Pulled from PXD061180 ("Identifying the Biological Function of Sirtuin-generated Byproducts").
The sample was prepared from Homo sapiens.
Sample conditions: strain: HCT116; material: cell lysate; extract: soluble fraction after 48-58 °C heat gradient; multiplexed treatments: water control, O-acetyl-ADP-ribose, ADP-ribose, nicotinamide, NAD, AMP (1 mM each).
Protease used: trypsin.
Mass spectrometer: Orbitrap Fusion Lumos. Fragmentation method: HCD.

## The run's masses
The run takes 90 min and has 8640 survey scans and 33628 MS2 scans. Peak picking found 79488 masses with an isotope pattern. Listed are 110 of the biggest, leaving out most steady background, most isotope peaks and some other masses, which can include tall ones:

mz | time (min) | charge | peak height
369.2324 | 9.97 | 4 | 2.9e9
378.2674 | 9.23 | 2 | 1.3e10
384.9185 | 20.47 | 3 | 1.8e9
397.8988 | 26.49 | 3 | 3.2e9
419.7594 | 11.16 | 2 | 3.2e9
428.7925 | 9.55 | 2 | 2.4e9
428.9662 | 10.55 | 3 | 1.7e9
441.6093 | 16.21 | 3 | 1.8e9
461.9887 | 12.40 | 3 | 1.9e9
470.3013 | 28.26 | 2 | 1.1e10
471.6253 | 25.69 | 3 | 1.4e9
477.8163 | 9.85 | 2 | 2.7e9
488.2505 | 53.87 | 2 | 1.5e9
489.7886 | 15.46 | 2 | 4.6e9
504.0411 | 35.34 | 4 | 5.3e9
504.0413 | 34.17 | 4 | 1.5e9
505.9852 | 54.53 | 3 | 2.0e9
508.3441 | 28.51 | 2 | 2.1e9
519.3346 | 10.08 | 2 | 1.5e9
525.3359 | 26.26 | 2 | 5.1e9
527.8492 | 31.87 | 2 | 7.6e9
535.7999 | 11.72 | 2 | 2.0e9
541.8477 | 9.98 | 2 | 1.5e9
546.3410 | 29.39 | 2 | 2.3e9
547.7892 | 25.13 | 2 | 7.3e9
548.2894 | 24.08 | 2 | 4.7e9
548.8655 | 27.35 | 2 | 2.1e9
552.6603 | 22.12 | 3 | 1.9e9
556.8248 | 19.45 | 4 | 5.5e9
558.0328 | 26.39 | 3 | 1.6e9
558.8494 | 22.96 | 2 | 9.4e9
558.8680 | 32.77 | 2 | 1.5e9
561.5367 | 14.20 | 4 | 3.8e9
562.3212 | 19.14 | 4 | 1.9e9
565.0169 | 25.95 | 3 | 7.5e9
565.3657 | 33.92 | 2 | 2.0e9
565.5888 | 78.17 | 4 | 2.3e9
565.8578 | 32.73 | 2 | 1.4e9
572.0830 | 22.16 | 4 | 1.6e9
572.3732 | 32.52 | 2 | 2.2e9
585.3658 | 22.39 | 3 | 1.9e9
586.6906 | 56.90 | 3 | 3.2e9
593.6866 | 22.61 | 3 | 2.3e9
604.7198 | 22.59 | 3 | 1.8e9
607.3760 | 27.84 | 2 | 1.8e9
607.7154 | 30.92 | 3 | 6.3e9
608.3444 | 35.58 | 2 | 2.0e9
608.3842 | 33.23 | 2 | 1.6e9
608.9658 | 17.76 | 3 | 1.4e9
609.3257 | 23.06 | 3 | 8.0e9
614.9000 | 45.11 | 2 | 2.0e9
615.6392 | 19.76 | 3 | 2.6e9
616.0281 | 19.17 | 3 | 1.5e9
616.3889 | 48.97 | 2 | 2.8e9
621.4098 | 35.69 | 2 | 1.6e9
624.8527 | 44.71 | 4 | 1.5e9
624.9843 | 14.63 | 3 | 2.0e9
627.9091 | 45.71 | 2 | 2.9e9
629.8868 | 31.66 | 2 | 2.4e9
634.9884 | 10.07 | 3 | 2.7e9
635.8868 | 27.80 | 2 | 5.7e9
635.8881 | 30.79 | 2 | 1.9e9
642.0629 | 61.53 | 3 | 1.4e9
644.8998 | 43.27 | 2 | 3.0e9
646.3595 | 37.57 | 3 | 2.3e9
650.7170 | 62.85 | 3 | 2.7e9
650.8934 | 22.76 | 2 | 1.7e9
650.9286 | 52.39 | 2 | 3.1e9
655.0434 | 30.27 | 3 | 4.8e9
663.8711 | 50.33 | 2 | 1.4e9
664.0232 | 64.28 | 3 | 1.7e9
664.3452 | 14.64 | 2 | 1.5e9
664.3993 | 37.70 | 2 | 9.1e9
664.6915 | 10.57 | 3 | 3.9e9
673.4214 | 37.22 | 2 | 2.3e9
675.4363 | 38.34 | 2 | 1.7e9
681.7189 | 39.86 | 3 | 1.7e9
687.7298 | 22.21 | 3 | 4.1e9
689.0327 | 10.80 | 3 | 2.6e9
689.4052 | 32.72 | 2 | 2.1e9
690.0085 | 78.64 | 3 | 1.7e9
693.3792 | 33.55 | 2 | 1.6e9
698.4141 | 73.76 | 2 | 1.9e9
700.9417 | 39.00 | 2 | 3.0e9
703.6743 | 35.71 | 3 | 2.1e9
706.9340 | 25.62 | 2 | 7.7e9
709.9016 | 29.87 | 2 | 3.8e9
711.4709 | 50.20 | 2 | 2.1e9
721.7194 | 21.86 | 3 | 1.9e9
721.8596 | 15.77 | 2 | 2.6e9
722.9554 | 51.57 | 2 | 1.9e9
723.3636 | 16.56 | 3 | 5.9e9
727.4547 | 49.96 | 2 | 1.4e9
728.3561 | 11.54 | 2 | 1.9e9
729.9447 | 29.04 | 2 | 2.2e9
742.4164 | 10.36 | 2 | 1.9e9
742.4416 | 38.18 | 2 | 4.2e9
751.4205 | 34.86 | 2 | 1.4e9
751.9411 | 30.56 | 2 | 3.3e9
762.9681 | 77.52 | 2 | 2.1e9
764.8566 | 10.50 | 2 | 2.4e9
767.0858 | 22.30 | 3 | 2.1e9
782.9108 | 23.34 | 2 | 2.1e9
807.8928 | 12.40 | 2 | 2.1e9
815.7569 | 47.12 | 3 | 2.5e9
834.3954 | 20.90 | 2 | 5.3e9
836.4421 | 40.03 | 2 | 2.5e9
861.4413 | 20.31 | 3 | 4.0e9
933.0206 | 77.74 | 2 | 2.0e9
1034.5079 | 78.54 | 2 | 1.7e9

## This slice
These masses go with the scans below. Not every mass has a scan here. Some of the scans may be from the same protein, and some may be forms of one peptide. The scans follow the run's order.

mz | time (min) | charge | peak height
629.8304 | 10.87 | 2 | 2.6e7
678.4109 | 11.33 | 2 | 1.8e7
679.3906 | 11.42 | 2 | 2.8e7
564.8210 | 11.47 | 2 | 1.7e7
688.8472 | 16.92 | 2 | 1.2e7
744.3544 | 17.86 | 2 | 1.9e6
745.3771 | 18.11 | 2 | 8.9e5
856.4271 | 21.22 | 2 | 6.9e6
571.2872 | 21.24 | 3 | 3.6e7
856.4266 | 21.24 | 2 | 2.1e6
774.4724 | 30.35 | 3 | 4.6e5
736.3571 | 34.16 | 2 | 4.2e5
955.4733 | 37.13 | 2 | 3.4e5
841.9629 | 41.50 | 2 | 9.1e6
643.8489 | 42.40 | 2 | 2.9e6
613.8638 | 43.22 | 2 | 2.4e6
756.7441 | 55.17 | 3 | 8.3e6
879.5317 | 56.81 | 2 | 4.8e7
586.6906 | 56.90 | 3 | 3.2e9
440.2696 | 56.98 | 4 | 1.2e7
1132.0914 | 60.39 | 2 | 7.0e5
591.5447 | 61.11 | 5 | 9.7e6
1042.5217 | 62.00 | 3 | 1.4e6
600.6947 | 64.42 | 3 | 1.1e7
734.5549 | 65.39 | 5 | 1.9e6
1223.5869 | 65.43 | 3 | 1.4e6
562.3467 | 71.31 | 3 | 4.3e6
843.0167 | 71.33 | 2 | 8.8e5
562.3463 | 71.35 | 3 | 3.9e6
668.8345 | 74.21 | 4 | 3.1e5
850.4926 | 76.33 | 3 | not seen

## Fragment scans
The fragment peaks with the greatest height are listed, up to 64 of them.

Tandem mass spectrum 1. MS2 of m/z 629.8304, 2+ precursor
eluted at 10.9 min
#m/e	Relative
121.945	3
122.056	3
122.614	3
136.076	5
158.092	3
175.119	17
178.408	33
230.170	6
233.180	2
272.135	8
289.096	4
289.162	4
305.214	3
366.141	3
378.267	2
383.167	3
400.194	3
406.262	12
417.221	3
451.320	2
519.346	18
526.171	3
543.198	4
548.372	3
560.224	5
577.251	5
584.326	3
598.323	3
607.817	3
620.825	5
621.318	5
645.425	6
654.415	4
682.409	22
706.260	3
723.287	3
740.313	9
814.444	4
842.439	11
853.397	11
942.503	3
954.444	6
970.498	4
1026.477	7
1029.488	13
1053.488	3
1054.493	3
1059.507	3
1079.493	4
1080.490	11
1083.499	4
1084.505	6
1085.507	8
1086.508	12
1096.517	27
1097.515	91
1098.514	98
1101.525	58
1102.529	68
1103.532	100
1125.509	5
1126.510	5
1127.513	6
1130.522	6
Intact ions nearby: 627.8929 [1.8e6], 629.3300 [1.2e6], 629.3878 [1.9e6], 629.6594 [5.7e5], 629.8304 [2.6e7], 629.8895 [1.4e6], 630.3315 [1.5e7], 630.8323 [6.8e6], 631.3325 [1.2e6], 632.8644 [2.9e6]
Assignments: 136.076 Imm-Y, 158.092 y1-NH3, 175.119 y1, 272.135 y2-NH3, 289.162 y2, 305.214 cleaved tag, 378.267 a1, 400.194 y3-NH3, 406.262 b1, 417.221 y3, 519.346 b2, 560.224 y4-NH3, 577.251 y4, 620.825 parent-H2O++, 621.318 parent-NH3++, 654.415 a3, 682.409 b3, 723.287 y5-NH3, 740.313 y5, 814.444 a4, 842.439 b4, 853.397 y6, 942.503 a5, 970.498 b5
Call: [TMTpro]-TIYC[Carbamidomethyl]QNR
Certainty: 0.99
Protein: SUMO-conjugating enzyme UBC9 (UBE2I, P63279)

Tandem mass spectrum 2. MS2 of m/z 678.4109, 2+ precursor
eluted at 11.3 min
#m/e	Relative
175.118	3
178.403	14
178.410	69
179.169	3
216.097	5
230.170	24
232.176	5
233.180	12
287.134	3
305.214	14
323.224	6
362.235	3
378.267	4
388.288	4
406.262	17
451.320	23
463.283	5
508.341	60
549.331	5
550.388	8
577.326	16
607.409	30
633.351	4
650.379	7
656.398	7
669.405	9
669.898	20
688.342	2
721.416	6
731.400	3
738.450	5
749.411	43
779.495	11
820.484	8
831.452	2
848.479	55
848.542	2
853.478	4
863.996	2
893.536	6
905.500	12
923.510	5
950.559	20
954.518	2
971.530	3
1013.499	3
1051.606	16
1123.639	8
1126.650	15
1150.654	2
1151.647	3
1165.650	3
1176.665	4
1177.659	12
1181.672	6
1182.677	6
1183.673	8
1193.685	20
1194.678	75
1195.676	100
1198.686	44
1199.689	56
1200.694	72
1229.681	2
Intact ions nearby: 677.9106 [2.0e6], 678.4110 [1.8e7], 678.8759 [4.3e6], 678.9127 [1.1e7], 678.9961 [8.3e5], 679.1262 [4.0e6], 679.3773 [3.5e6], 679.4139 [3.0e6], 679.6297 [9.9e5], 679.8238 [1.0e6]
Assignments: 287.134 int(NTA), 305.214 cleaved tag, 378.267 a1, 406.262 b1, 451.320 y1, 463.283 b2, 508.341 y2, 549.331 a3, 577.326 b3, 607.409 y3, 669.405 parent-H2O++, 669.898 parent-NH3++, 721.416 a5, 731.400 b5-H2O, 749.411 b5, 779.495 y5, 820.484 a6, 831.452 b6-NH3, 848.479 b6, 893.536 y6, 905.500 b7, 950.559 y7
Call: [TMTpro]-TGNTAVGK[TMTpro]
Certainty: 0.99
Protein: Aldehyde dehydrogenase family 3 member A2 (ALDH3A2, P51648)

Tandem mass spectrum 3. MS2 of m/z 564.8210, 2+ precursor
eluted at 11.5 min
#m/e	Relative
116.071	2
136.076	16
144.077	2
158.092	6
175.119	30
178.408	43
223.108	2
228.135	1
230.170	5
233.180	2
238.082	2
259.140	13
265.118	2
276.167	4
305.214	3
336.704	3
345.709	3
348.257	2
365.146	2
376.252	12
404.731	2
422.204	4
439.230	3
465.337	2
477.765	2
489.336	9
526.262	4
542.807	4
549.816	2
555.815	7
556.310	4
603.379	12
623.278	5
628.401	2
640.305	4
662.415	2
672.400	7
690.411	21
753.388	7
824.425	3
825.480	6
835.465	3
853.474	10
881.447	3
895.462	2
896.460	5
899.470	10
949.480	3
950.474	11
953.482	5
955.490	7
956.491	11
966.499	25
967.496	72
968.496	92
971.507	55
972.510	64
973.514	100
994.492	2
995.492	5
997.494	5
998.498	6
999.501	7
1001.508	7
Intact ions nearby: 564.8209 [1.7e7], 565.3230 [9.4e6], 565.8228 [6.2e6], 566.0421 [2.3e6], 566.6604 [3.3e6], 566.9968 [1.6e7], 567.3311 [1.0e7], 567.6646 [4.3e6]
Assignments: 136.076 Imm-Y, 158.092 y1-NH3, 175.119 y1, 259.140 y2-NH3, 276.167 y2, 305.214 cleaved tag, 348.257 a1, 365.146 int(NSY), 376.252 b1, 422.204 y3-NH3, 439.230 y3, 489.336 b2, 526.262 y4, 555.815 parent-H2O++, 556.310 parent-NH3++, 603.379 b3, 623.278 y5-NH3, 640.305 y5, 662.415 a4, 672.400 b4-H2O, 690.411 b4, 753.388 y6, 825.480 a5, 835.465 b5-H2O, 853.474 b5
Call: [TMTpro]-AINSYTR
Certainty: 0.99
Protein: Acetyl-CoA acetyltransferase, mitochondrial (ACAT1, P24752)

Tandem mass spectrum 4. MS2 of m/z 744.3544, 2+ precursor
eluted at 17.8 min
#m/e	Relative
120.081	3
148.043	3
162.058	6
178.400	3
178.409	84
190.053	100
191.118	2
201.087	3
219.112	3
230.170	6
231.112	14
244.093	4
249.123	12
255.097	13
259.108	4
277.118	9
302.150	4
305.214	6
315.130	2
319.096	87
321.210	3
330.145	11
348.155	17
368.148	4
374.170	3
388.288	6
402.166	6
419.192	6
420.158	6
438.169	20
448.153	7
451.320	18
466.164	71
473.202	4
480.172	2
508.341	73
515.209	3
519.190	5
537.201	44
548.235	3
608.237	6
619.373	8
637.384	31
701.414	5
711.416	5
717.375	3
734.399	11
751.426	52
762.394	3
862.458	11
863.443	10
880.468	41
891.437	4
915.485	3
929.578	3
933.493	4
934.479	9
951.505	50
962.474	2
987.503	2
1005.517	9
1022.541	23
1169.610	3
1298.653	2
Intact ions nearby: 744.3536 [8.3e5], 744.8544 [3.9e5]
Assignments: 120.081 Imm-F, 162.058 a1, 190.053 b1, 191.118 int(FA-CO), 201.087 int(AE), 219.112 int(FA), 244.093 int(EN), 249.123 int(EF-CO), 255.097 b2-CH4SO, 259.108 int(EF-H2O), 277.118 int(EF), 305.214 cleaved tag, 315.130 int(AEN), 319.096 b2, 330.145 int(EFA-H2O), 348.155 int(EFA), 402.166 b3-CH4SO, 419.192 int(EFAA), 438.169 a3, 448.153 b3-H2O, 451.320 y1, 466.164 b3, 473.202 b4-CH4SO, 508.341 y2, 519.190 b4-H2O, 537.201 b4, 608.237 b5, 619.373 y3-H2O, 637.384 y3, 734.399 y4-NH3, 751.426 y4, 862.458 y5-H2O, 863.443 y5-NH3, 880.468 y5, 933.493 y6-H2O, 934.479 y6-NH3, 951.505 y6, 1005.517 y7-NH3, 1022.541 y7, 1169.610 y8, 1298.653 y9
Call: [Acetyl]-M[Oxidation]EFAAENEGK[TMTpro]
Certainty: 0.99
Protein: Box C/D snoRNA protein 1 (ZNHIT6, Q9NWK9)

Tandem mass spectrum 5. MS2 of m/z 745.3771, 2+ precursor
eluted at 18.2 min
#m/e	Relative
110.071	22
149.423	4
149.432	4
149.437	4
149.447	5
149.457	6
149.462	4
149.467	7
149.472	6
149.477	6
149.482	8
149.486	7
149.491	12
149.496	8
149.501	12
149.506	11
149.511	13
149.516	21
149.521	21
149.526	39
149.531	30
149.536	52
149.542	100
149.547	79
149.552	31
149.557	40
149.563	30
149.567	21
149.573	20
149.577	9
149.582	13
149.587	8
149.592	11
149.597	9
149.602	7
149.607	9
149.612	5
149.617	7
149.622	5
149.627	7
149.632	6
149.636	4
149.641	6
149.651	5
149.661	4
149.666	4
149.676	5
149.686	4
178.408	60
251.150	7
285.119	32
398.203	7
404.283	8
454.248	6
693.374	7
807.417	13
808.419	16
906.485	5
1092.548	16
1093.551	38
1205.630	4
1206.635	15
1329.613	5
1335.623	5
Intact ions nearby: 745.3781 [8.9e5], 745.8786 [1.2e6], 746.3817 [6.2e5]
Assignments: 110.071 Imm-H, 285.119 y2, 398.203 y3, 404.283 b1, 693.374 b4, 807.417 b5, 906.485 b6, 1092.548 b8, 1205.630 b9
Call: [TMTpro]-VSSDNVADLHE
Certainty: 0.80
Protein: Proteasome subunit beta type-5 (PSMB5, P28074), if the peptide is right

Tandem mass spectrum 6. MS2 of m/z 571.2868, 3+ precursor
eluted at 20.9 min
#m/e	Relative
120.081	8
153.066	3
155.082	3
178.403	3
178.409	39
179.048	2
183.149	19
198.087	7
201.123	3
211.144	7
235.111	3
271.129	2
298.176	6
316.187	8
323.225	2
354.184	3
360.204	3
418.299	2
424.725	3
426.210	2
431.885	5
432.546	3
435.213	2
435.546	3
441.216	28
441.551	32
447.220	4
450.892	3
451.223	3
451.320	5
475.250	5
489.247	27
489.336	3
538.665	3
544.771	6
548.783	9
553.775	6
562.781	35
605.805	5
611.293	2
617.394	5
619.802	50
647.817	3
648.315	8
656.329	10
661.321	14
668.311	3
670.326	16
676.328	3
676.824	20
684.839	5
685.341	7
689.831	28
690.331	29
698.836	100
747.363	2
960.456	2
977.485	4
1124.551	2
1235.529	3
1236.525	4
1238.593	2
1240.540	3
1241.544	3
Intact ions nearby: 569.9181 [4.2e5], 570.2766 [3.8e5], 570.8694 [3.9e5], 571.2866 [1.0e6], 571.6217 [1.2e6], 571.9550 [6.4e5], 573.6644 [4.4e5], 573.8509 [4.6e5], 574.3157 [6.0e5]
Assignments: 120.081 Imm-F, 155.082 int(GP), 183.149 int(PL-CO), 201.123 y2-H2O, 211.144 int(PL), 298.176 y3-H2O, 316.187 y3, 360.204 b3++, 424.725 b4++, 489.247 b5++, 553.775 b6-H2O++, 562.781 b6++, 611.293 b7-NH3++, 619.802 b7++, 661.321 b8-H2O++, 670.326 b8++, 689.831 b9-H2O++, 690.331 b9-H2O++ M+1, 698.836 b9++, 747.363 b10++, 960.456 b5-NH3, 977.485 b5, 1124.551 b6, 1238.593 b7
Call: [TMTpro]-REEEEFNTGPLS
Certainty: 0.99
Protein: Small nuclear ribonucleoprotein Sm D2 (SNRPD2, P62316)

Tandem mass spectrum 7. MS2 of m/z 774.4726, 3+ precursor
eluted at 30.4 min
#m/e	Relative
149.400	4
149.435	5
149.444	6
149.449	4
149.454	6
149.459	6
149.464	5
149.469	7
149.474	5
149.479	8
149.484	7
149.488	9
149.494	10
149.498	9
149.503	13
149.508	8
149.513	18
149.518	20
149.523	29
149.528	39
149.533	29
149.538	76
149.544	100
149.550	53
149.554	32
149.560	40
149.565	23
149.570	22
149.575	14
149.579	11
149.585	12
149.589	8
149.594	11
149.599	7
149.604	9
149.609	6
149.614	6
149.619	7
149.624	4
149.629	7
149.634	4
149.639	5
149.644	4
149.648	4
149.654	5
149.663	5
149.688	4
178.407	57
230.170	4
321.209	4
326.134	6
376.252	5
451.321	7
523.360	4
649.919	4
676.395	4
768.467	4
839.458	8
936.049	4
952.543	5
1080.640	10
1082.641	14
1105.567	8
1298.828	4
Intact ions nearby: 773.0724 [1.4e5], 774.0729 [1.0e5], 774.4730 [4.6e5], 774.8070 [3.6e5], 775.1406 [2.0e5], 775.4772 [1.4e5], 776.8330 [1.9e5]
Assignments: 376.252 b1, 451.321 y1, 649.919 y6++, 676.395 b5, 768.467 parent-H2O+++, 839.458 b6, 936.049 b13++, 952.543 b7, 1298.828 y6
Call: [TMTpro]-ATAGAYIASQTVK[TMTpro]K[TMTpro]
Certainty: 0.90
Protein: Proteasome subunit beta type-5 (PSMB5, P28074)

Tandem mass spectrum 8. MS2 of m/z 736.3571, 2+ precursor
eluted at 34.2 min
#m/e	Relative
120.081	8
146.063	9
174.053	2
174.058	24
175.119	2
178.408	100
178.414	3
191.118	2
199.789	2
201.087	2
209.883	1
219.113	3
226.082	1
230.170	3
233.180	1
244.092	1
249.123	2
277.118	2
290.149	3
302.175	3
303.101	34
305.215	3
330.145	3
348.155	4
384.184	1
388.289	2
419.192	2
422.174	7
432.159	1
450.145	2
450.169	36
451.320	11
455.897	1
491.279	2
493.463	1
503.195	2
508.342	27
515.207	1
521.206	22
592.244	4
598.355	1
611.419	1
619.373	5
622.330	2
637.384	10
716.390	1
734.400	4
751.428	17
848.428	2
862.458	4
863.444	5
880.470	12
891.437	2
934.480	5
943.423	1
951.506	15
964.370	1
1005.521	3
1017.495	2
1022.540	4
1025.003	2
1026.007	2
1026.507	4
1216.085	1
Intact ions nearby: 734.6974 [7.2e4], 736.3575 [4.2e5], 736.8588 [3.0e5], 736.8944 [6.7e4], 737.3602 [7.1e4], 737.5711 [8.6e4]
Compared with scan 4, the neutral mass is about 15.99 Da lighter. Recurring here: that scan's y1, y2, y3, y4, y5, y6 and y7. Moved by the same mass: that scan's b1 to 174.058, b2 to 303.101, b3 to 450.169, b4 to 521.206, b5 to 592.244.
Assignments: 120.081 Imm-F, 146.063 a1, 174.058 b1, 191.118 int(FA-CO), 201.087 int(AE), 219.113 int(FA), 226.082 int(EN-H2O), 244.092 int(EN), 249.123 int(EF-CO), 277.118 int(EF), 290.149 int(FAA), 303.101 b2, 305.215 cleaved tag, 330.145 int(EFA-H2O), 348.155 int(EFA), 419.192 int(EFAA), 422.174 a3, 432.159 b3-H2O, 450.169 b3, 451.320 y1, 503.195 b4-H2O, 508.342 y2, 521.206 b4, 592.244 b5, 619.373 y3-H2O, 637.384 y3, 734.400 y4-NH3, 751.428 y4, 862.458 y5-H2O, 863.444 y5-NH3, 880.470 y5, 934.480 y6-NH3, 951.506 y6, 964.370 b8, 1005.521 y7-NH3, 1022.540 y7
Call: [Acetyl]-MEFAAENEGK[TMTpro]
Certainty: 0.99
Protein: Box C/D snoRNA protein 1 (ZNHIT6, Q9NWK9)

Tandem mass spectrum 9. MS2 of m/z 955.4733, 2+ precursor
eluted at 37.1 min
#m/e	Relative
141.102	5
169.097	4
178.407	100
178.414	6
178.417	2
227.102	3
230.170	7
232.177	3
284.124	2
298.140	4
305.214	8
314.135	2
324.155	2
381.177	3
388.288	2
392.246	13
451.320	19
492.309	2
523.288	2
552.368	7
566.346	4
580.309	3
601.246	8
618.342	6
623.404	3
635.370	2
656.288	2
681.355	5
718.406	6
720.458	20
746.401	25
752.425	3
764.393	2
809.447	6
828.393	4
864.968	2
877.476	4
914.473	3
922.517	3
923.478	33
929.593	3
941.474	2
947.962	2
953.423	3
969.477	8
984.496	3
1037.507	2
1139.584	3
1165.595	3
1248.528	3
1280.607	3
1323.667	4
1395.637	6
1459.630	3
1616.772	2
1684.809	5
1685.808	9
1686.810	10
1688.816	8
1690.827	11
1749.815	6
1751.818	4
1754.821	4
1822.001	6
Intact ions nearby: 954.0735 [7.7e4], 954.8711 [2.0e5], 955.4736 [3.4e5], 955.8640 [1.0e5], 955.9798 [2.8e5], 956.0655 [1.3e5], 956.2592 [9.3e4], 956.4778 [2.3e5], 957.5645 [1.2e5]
Assignments: 305.214 cleaved tag, 392.246 b1, 451.320 y1, 523.288 b2, 566.346 y2, 580.309 b3, 681.355 b4, 752.425 y3, 764.393 b5-CH4SO, 809.447 y4, 828.393 b5, 877.476 b6-CH4SO, 923.478 parent-CH4SO++, 941.474 b6, 969.477 y5, 1037.507 b7-CH4SO, 1165.595 y7-CH4SO, 1280.607 b9-CH4SO, 1323.667 y9-CH4SO, 1395.637 b10-CH4SO, 1459.630 b10
Call: [TMTpro]-SMGTM[Oxidation]IC[Carbamidomethyl]GWDK[TMTpro]
Certainty: 0.99
Protein: Proteasome subunit beta type-5 (PSMB5, P28074)

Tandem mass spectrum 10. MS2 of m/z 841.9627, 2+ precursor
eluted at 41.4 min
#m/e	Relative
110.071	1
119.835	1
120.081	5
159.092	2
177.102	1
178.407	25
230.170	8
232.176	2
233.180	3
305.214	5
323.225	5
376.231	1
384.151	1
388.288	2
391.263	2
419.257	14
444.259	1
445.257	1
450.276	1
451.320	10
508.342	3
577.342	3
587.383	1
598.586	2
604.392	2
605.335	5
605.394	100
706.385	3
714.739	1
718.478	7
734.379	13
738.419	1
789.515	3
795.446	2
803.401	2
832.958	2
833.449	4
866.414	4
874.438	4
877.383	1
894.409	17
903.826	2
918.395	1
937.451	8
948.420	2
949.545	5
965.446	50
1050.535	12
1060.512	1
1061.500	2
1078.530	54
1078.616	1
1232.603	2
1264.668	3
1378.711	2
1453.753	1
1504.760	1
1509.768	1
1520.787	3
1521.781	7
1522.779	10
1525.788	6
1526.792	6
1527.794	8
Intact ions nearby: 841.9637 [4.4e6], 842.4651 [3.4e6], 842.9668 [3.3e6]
Assignments: 159.092 Imm-W, 305.214 cleaved tag, 391.263 a1, 419.257 b1, 451.320 y1, 508.342 y2, 577.342 a2, 587.383 y3-H2O, 605.335 b2, 605.394 y3, 706.385 a3, 718.478 y4, 734.379 b3, 789.515 y5, 832.958 parent-H2O++, 833.449 parent-NH3++, 866.414 a4, 877.383 b4-NH3, 894.409 b4, 937.451 a5, 948.420 b5-NH3, 949.545 y6, 965.446 b5, 1050.535 a6, 1060.512 b6-H2O, 1061.500 b6-NH3, 1078.530 b6, 1232.603 b8, 1264.668 y8
Call: [TMTpro]-NWEC[Carbamidomethyl]AIPGK[TMTpro]
Certainty: 0.99
Protein: SUMO-conjugating enzyme UBC9 (UBE2I, P63279)

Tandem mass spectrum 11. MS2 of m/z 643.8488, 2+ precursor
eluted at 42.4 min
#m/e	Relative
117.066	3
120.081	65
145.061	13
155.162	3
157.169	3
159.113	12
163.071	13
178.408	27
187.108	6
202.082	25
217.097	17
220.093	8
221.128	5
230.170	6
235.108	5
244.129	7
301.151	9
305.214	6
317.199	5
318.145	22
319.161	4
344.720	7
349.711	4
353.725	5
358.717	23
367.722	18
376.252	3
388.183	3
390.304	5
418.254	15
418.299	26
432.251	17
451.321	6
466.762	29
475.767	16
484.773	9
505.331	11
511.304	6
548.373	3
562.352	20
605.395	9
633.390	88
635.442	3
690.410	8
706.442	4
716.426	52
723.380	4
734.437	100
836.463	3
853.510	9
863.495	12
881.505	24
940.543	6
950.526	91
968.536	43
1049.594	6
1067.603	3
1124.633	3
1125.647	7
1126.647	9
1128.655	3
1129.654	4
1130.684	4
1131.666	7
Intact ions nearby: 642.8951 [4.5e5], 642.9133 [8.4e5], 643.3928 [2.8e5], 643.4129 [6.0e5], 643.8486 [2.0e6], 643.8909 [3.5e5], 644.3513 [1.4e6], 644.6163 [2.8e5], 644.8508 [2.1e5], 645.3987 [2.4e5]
Assignments: 120.081 Imm-F, 145.061 y2-H2O, 159.113 int(SV-CO), 163.071 y2, 187.108 int(SV), 202.082 y3-H2O, 217.097 int(FS-H2O), 220.093 y3, 235.108 int(FS), 244.129 int(SVG), 301.151 y4-H2O, 305.214 cleaved tag, 319.161 y4, 388.183 y5-H2O, 390.304 a1, 418.299 b1, 505.331 b2, 562.352 b3, 605.395 a4, 633.390 b4, 706.442 a5, 716.426 b5-H2O, 734.437 b5, 853.510 a6, 863.495 b6-H2O, 881.505 b6, 940.543 a7, 950.526 b7-H2O, 968.536 b7, 1049.594 b8-H2O, 1067.603 b8, 1124.633 b9
Call: [TMTpro]-ISGATFSVGSG
Certainty: 0.99
Protein: Proteasome subunit beta type-5 (PSMB5, P28074)

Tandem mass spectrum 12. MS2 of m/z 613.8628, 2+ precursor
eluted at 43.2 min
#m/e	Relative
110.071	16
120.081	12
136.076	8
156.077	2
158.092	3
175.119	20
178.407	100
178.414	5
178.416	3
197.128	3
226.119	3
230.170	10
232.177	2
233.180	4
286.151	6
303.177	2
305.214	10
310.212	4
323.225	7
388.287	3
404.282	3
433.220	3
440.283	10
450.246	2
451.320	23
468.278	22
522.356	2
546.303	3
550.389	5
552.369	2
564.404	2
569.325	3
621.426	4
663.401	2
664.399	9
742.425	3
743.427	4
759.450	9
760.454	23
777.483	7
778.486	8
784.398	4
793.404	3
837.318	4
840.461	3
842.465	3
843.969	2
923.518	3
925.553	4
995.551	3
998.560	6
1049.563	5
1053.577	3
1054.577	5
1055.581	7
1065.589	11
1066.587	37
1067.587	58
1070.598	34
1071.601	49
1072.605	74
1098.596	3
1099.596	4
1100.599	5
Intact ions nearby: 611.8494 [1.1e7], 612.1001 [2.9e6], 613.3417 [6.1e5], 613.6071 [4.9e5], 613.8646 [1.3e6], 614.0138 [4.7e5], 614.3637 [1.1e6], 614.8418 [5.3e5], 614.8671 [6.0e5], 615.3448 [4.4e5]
Assignments: 120.081 Imm-F, 136.076 Imm-Y, 158.092 y1-NH3, 175.119 y1, 286.151 y2-NH3, 303.177 y2, 305.214 cleaved tag, 433.220 y3-NH3, 440.283 a1, 450.246 y3, 468.278 b1, 546.303 y4-NH3, 664.399 b3, 742.425 y6-NH3, 759.450 y6, 777.483 b4
Call: [TMTpro]-YPVLFQR
Certainty: 0.99
Protein: A-kinase anchor protein 13 (AKAP13, Q12802)

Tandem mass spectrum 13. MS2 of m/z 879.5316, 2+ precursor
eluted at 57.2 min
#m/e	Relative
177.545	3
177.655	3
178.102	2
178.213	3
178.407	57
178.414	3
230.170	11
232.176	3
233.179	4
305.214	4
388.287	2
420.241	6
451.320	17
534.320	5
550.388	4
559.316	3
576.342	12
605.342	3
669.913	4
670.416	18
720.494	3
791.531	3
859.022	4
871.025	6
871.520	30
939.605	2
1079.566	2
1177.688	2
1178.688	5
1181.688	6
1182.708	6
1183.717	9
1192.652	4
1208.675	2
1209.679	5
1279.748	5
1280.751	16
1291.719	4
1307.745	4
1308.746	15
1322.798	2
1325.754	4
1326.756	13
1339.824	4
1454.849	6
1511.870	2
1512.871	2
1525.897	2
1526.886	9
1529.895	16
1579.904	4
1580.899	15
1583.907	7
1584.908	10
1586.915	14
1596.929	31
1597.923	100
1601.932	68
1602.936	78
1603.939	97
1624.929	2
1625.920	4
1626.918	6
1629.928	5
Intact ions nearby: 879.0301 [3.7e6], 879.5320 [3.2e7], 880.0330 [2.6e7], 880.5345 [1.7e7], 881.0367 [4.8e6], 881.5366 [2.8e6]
Assignments: 305.214 cleaved tag, 420.241 b1, 451.320 y1, 550.388 y2, 559.316 b2-NH3, 576.342 b2, 669.913 y9++, 720.494 y4, 791.531 y5, 871.025 parent-NH3++, 1208.675 b8, 1279.748 a9, 1307.745 b9
Call: [TMTpro]-DRPFFAGLVK[TMTpro]
Certainty: 0.90
Protein: Isoform 3 of Nucleoside diphosphate kinase B (NME2, P22392-2) (or a close relative)

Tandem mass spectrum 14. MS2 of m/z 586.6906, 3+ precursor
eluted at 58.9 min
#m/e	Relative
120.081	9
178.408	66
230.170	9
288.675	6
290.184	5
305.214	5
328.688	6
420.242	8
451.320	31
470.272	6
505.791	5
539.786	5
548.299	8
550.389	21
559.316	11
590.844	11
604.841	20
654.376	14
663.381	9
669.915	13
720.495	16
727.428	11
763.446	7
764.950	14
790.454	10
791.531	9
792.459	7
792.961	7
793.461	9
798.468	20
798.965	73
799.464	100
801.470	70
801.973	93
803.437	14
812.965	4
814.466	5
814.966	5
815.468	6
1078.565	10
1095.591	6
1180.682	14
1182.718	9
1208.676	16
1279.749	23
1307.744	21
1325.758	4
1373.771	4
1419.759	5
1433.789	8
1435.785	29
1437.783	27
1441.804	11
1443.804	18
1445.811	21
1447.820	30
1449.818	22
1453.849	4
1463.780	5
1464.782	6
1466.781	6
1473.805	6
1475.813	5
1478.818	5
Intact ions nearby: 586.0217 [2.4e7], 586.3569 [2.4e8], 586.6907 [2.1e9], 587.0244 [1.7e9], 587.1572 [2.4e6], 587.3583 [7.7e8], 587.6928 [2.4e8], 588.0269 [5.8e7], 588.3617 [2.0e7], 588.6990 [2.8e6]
Same neutral mass as scan 13, at another charge, but 2 min later. Shared peaks include scan 13's b1, b8, b9, y1, y2, y4, y5 and y9++.
Assignments: 120.081 Imm-F, 288.675 b2++, 305.214 cleaved tag, 328.688 b3-NH3++, 420.242 b1, 451.320 y1, 539.786 b7-NH3++, 548.299 b7++, 550.389 y2, 559.316 b2-NH3, 604.841 b8++, 654.376 b9++, 669.915 y9++, 720.495 y4, 791.531 y5, 803.437 b4-NH3, 1078.565 b7-NH3, 1095.591 b7, 1180.682 a8, 1182.718 y8, 1208.676 b8, 1279.749 a9, 1307.744 b9
Call: [TMTpro]-DRPFFAGLVK[TMTpro]
Certainty: 0.99
Protein: Isoform 3 of Nucleoside diphosphate kinase B (NME2, P22392-2) (or a close relative)

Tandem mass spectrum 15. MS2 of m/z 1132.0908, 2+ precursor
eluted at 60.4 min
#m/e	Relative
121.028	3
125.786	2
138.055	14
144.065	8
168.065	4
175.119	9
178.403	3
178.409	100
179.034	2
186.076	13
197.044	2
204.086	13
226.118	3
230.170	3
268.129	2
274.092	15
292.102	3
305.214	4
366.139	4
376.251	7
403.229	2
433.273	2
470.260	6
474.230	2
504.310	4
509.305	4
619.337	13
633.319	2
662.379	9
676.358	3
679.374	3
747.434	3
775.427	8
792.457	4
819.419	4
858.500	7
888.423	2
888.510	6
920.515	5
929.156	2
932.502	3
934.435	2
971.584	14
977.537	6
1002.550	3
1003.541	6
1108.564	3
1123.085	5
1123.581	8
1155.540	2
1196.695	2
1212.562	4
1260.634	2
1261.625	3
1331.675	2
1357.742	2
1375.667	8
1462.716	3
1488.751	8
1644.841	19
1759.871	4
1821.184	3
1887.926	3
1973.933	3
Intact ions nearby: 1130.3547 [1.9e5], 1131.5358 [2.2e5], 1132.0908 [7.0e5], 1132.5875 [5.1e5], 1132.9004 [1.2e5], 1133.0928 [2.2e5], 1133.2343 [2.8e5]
Assignments: 175.119 y1, 305.214 cleaved tag, 376.251 b1, 403.229 y3, 504.310 b2, 619.337 b3, 633.319 y5, 676.358 b4, 747.434 a5, 775.427 b5, 819.419 y7, 888.510 b6, 932.502 y8, 1002.550 b7, 1003.541 y9, 1123.085 parent-H2O++, 1123.581 parent-NH3++, 1260.634 b9, 1261.625 y11, 1331.675 b10, 1375.667 y12, 1488.751 y13, 1644.841 y15, 1759.871 y16, 1887.926 y17
Call: [TMTpro]-AQDGVINEEALSVTELDR
Certainty: 0.99
Protein: Programmed cell death 6-interacting protein (PDCD6IP, Q8WUM4)

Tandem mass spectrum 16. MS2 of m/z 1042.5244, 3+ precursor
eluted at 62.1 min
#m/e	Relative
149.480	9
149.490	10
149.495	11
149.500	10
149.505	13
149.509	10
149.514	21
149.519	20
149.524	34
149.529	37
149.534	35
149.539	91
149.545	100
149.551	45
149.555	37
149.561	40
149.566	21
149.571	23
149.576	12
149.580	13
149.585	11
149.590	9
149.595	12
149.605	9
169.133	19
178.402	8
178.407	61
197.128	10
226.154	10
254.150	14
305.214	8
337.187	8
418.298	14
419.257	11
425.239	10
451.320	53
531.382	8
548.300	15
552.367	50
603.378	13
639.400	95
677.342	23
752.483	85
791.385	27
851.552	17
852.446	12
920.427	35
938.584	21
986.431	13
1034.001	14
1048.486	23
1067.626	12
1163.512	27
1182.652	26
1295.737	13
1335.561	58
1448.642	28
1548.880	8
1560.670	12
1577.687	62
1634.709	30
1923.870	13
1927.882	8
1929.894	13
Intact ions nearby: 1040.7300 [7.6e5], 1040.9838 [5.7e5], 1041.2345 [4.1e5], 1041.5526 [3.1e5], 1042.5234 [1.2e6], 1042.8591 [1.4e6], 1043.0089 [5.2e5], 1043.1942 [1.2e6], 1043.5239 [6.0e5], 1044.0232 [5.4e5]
Assignments: 169.133 int(PV-CO), 197.128 int(PV), 254.150 int(GPV), 305.214 cleaved tag, 419.257 b1, 425.239 int(PVID), 451.320 y1, 548.300 b2, 552.367 y2, 639.400 y3, 677.342 b3, 752.483 y4, 791.385 b4, 851.552 y5, 920.427 b5, 938.584 y6, 1048.486 b6, 1067.626 y7, 1163.512 b7, 1182.652 y8, 1295.737 y9, 1335.561 b9, 1448.642 b10, 1548.880 y12, 1560.670 b11-NH3, 1577.687 b11, 1634.709 b12
Call: [TMTpro]-NEENEQDGDLEGPVIDESVLSTK[TMTpro]
Certainty: 0.99
Protein: Terminal uridylyltransferase 7 (TUT7, Q5VYS8)

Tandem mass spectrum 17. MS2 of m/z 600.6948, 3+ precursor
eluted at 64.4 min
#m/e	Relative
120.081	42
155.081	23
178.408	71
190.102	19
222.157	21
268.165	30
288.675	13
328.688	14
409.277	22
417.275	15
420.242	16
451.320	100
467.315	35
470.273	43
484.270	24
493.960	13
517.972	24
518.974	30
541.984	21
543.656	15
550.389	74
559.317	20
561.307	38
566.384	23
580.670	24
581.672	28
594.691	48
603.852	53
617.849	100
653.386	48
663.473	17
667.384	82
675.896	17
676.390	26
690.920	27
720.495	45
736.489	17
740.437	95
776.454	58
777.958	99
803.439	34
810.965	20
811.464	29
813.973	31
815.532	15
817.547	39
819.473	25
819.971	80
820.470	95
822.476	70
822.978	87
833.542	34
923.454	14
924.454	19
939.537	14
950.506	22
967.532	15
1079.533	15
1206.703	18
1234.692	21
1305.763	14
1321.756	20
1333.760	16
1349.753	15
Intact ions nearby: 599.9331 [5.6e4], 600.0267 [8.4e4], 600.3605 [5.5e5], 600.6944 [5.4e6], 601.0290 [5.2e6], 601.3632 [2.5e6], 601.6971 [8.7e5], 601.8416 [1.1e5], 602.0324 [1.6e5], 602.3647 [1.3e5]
Assignments: none
Call: no confident match

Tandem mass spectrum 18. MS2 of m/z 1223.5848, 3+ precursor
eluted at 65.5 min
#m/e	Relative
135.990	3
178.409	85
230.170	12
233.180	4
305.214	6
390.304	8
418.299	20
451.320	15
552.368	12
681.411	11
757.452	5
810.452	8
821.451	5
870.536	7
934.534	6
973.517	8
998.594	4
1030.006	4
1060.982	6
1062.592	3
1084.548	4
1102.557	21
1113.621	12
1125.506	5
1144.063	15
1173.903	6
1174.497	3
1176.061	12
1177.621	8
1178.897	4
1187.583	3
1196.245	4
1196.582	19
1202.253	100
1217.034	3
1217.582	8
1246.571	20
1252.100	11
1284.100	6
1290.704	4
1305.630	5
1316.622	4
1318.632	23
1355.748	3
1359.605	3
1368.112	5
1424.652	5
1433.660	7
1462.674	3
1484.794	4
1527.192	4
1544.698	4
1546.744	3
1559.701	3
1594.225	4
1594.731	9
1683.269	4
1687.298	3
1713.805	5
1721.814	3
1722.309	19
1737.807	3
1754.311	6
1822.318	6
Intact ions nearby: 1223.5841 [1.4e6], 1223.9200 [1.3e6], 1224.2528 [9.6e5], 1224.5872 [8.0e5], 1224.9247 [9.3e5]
Assignments: 305.214 cleaved tag, 390.304 a1, 418.299 b1, 451.320 y1, 552.368 y2, 681.411 y3, 757.452 b4-CH4SO, 810.452 y4, 821.451 b4, 870.536 b5-CH4SO, 934.534 b5, 973.517 y5, 998.594 b6-CH4SO, 1060.982 y14++, 1062.592 b6, 1084.548 y6-H2O, 1102.557 y6, 1113.621 b7-CH4SO, 1125.506 y15++, 1176.061 b16++, 1177.621 b7, 1202.253 parent-CH4SO+++, 1217.582 y7, 1246.571 y17++, 1284.100 b18++, 1290.704 b8, 1318.632 y8, 1355.748 b9-CH4SO, 1359.605 y19-NH3++, 1368.112 y19++, 1424.652 y20++, 1433.660 y9, 1484.794 b10-CH4SO, 1546.744 y10
Call: [TMTpro]-LM[Oxidation]QQLQDLEEC[Carbamidomethyl]REELDTDEYEETK[TMTpro]
Certainty: 0.99
Protein: Protein LZIC (LZIC, Q8WZA0)

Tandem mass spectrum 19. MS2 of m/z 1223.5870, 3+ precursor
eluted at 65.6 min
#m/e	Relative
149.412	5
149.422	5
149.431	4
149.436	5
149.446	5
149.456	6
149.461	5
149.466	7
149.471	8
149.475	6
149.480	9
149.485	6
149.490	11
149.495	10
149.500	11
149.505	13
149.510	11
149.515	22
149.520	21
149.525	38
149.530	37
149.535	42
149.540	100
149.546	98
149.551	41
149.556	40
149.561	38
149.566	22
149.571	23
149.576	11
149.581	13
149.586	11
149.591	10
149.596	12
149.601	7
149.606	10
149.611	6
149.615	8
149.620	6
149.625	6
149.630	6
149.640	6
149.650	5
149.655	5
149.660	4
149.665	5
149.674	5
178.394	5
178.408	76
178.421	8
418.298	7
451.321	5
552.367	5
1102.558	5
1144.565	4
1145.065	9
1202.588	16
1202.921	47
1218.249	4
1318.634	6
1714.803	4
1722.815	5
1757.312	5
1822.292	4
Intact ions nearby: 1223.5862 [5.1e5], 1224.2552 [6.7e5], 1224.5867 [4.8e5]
The same precursor as scan 18 and at about the same time. The peaks in common include scan 18's b1, y1, y2, y6 and y8.
Assignments: 418.298 b1, 451.321 y1, 552.367 y2, 1102.558 y6, 1318.634 y8
Call: [TMTpro]-LM[Oxidation]QQLQDLEEC[Carbamidomethyl]REELDTDEYEETK[TMTpro]
Certainty: 0.60
Protein: Protein LZIC (LZIC, Q8WZA0), if the peptide is right

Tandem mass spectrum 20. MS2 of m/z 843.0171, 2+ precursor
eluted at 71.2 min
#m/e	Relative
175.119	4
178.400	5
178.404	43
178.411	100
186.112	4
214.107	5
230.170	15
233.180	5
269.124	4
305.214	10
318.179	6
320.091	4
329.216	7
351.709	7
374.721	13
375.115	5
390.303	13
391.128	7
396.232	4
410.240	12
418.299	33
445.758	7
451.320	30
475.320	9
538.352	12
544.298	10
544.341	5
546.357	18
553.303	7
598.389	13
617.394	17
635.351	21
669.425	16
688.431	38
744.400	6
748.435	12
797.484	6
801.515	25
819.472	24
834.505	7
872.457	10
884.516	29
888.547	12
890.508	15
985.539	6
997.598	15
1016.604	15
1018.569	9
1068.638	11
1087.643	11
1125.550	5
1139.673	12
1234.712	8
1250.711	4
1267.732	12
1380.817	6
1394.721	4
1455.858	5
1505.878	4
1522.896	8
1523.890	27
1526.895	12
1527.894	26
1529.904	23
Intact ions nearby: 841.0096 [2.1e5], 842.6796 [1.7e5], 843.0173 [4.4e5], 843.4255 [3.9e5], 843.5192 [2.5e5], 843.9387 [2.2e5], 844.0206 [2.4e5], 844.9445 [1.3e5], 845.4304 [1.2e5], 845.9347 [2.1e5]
Assignments: 305.214 cleaved tag, 390.303 a1, 418.299 b1, 451.320 y1, 546.357 b2, 598.389 y2, 617.394 b3, 669.425 y3, 688.431 b4, 797.484 y4, 801.515 b5, 834.505 parent-NH3++, 884.516 y5, 888.547 b6, 997.598 y6, 1016.604 b7, 1068.638 y7, 1087.643 b8, 1139.673 y8, 1234.712 b9, 1250.711 y9-NH3, 1267.732 y9
Call: [TMTpro]-IQAAISQAFK[TMTpro]
Certainty: 0.99
Protein: Protein LZIC (LZIC, Q8WZA0)

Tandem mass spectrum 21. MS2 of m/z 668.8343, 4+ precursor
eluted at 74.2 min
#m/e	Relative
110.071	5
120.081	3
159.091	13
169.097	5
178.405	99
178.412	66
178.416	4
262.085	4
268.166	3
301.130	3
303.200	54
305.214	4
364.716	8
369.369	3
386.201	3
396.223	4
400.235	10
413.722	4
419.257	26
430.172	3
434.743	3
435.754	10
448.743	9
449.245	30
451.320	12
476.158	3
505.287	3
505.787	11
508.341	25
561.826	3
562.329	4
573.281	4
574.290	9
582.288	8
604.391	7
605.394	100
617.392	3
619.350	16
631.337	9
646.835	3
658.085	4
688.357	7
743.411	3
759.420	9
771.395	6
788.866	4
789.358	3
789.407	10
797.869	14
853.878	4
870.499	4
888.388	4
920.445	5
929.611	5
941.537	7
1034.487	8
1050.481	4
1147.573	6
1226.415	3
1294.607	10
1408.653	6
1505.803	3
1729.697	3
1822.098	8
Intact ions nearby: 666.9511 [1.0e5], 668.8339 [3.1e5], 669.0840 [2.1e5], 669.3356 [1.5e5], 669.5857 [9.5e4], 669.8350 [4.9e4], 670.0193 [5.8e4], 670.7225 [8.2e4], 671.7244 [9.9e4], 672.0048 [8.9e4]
Relative to scan 10, this peptide measures about 989.40 Da heavier. The peaks in common include that scan's b1, y1, y2 and y3.
Assignments: 159.091 Imm-W, 262.085 int(M[Oxidation]N), 268.166 int(IPG), 301.130 int(NW), 303.200 y3++, 305.214 cleaved tag, 419.257 b1, 430.172 int(NWE), 451.320 y1, 476.158 int(WEC[Carbamidomethyl]), 508.341 y2, 605.394 y3, 631.337 b3, 688.357 b4, 771.395 b5-H2O, 789.407 b5, 920.445 b6, 1034.487 b7, 1147.573 b8, 1294.607 b9, 1408.653 b10
Call: [TMTpro]-NPDGTMNLM[Oxidation]NWEC[Carbamidomethyl]AIPGK[TMTpro]
Certainty: 0.99
Protein: SUMO-conjugating enzyme UBC9 (UBE2I, P63279)

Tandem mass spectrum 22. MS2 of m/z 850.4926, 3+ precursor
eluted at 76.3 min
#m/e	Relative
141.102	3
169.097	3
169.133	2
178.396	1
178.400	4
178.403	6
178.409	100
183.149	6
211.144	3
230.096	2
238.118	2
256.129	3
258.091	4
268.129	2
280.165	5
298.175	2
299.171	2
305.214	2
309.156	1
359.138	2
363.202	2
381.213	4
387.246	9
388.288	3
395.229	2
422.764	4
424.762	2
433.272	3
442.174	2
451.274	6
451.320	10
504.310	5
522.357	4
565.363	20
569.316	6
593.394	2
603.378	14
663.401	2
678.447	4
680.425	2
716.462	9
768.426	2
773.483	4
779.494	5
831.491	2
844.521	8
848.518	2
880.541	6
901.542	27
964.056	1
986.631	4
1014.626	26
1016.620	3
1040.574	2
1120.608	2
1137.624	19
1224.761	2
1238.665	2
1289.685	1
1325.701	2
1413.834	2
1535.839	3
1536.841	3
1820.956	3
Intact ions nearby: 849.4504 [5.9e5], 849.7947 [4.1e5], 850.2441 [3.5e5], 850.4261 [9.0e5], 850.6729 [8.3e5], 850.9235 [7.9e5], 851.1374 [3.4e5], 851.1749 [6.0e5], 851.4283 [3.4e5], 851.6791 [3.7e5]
Assignments: 183.149 int(LP-CO), 211.144 int(LP), 230.096 int(PC[Carbamidomethyl]-CO), 258.091 int(PC[Carbamidomethyl]), 280.165 int(PIS-H2O), 298.175 int(PIS), 299.171 int(LGAG), 305.214 cleaved tag, 359.138 int(TPC[Carbamidomethyl]), 433.272 b1, 451.320 y1, 504.310 b2, 565.363 y2, 569.316 y7++, 603.378 b3, 678.447 y3, 716.462 b4, 768.426 y11++, 773.483 b5, 779.494 y4, 844.521 b6, 880.541 y5, 901.542 b7, 986.631 a8, 1014.626 b8, 1040.574 y6, 1120.608 y7-NH3, 1137.624 y7, 1224.761 b10, 1238.665 y8, 1325.701 y9, 1535.839 y11, 1536.841 y11 M+1
Call: [TMTpro]-QAVLGAGLPISTPC[Carbamidomethyl]TTINK[TMTpro]
Certainty: 0.99
Protein: Acetyl-CoA acetyltransferase, mitochondrial (ACAT1, P24752)

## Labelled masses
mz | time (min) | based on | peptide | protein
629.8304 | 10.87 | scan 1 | [TMTpro]-TIYC[Carbamidomethyl]QNR | UBE2I
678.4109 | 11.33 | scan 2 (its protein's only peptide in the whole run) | [TMTpro]-TGNTAVGK[TMTpro] | ALDH3A2 (rests on one peptide)
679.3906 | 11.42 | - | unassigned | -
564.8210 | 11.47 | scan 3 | [TMTpro]-AINSYTR | ACAT1
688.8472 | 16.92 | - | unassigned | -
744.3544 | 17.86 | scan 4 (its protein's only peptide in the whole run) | [Acetyl]-M[Oxidation]EFAAENEGK[TMTpro] | ZNHIT6 (rests on one peptide)
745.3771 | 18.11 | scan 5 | [TMTpro]-VSSDNVADLHE (uncertain) | PSMB5, if the peptide is right
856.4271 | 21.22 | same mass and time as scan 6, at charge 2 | [TMTpro]-REEEEFNTGPLS | SNRPD2
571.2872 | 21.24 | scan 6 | [TMTpro]-REEEEFNTGPLS | SNRPD2
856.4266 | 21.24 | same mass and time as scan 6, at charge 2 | [TMTpro]-REEEEFNTGPLS | SNRPD2
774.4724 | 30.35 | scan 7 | [TMTpro]-ATAGAYIASQTVK[TMTpro]K[TMTpro] | PSMB5
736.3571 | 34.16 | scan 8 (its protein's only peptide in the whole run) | [Acetyl]-MEFAAENEGK[TMTpro] | ZNHIT6 (rests on one peptide)
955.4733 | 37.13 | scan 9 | [TMTpro]-SMGTM[Oxidation]IC[Carbamidomethyl]GWDK[TMTpro] | PSMB5
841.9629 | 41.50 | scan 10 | [TMTpro]-NWEC[Carbamidomethyl]AIPGK[TMTpro] | UBE2I
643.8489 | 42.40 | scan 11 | [TMTpro]-ISGATFSVGSG | PSMB5
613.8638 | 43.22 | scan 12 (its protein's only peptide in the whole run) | [TMTpro]-YPVLFQR | AKAP13 (rests on one peptide)
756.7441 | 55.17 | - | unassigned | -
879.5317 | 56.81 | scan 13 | [TMTpro]-DRPFFAGLVK[TMTpro] | NME2 (or a close relative)
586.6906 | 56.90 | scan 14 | [TMTpro]-DRPFFAGLVK[TMTpro] | NME2 (or a close relative)
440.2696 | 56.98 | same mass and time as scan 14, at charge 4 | [TMTpro]-DRPFFAGLVK[TMTpro] | NME2 (or a close relative)
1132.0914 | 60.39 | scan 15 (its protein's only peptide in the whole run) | [TMTpro]-AQDGVINEEALSVTELDR | PDCD6IP (rests on one peptide)
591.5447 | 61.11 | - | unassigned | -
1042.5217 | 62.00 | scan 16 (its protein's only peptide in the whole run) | [TMTpro]-NEENEQDGDLEGPVIDESVLSTK[TMTpro] | TUT7 (rests on one peptide)
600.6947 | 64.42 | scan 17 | unassigned | -
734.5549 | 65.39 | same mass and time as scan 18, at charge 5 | [TMTpro]-LM[Oxidation]QQLQDLEEC[Carbamidomethyl]REELDTDEYEETK[TMTpro] | LZIC
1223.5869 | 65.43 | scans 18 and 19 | [TMTpro]-LM[Oxidation]QQLQDLEEC[Carbamidomethyl]REELDTDEYEETK[TMTpro] | LZIC
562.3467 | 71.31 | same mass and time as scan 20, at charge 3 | [TMTpro]-IQAAISQAFK[TMTpro] | LZIC
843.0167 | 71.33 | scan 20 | [TMTpro]-IQAAISQAFK[TMTpro] | LZIC
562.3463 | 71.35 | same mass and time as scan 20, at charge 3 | [TMTpro]-IQAAISQAFK[TMTpro] | LZIC
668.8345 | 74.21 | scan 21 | [TMTpro]-NPDGTMNLM[Oxidation]NWEC[Carbamidomethyl]AIPGK[TMTpro] | UBE2I
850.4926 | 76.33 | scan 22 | [TMTpro]-QAVLGAGLPISTPC[Carbamidomethyl]TTINK[TMTpro] | ACAT1

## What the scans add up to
- Scans 1, 10 and 21: 3 peptides of SUMO-conjugating enzyme UBC9 (UBE2I, P63279). These scans cover residues 31-48 and 135-141 of its 158 residues.
- Scans 3 and 22: 2 peptides of Acetyl-CoA acetyltransferase, mitochondrial (ACAT1, P24752). These scans cover residues 106-124 and 215-221 of its 427 residues.
- Scans 7, 9 and 11: 3 peptides of Proteasome subunit beta type-5 (PSMB5, P28074). These scans cover residues 79-92, 155-165 and 180-190 of its 263 residues. Scan 5 may belong here too.
- Scans 18 and 20: 2 peptides of Protein LZIC (LZIC, Q8WZA0). These scans cover residues 23-46 and 81-90 of its 190 residues. Scan 19 may belong here too.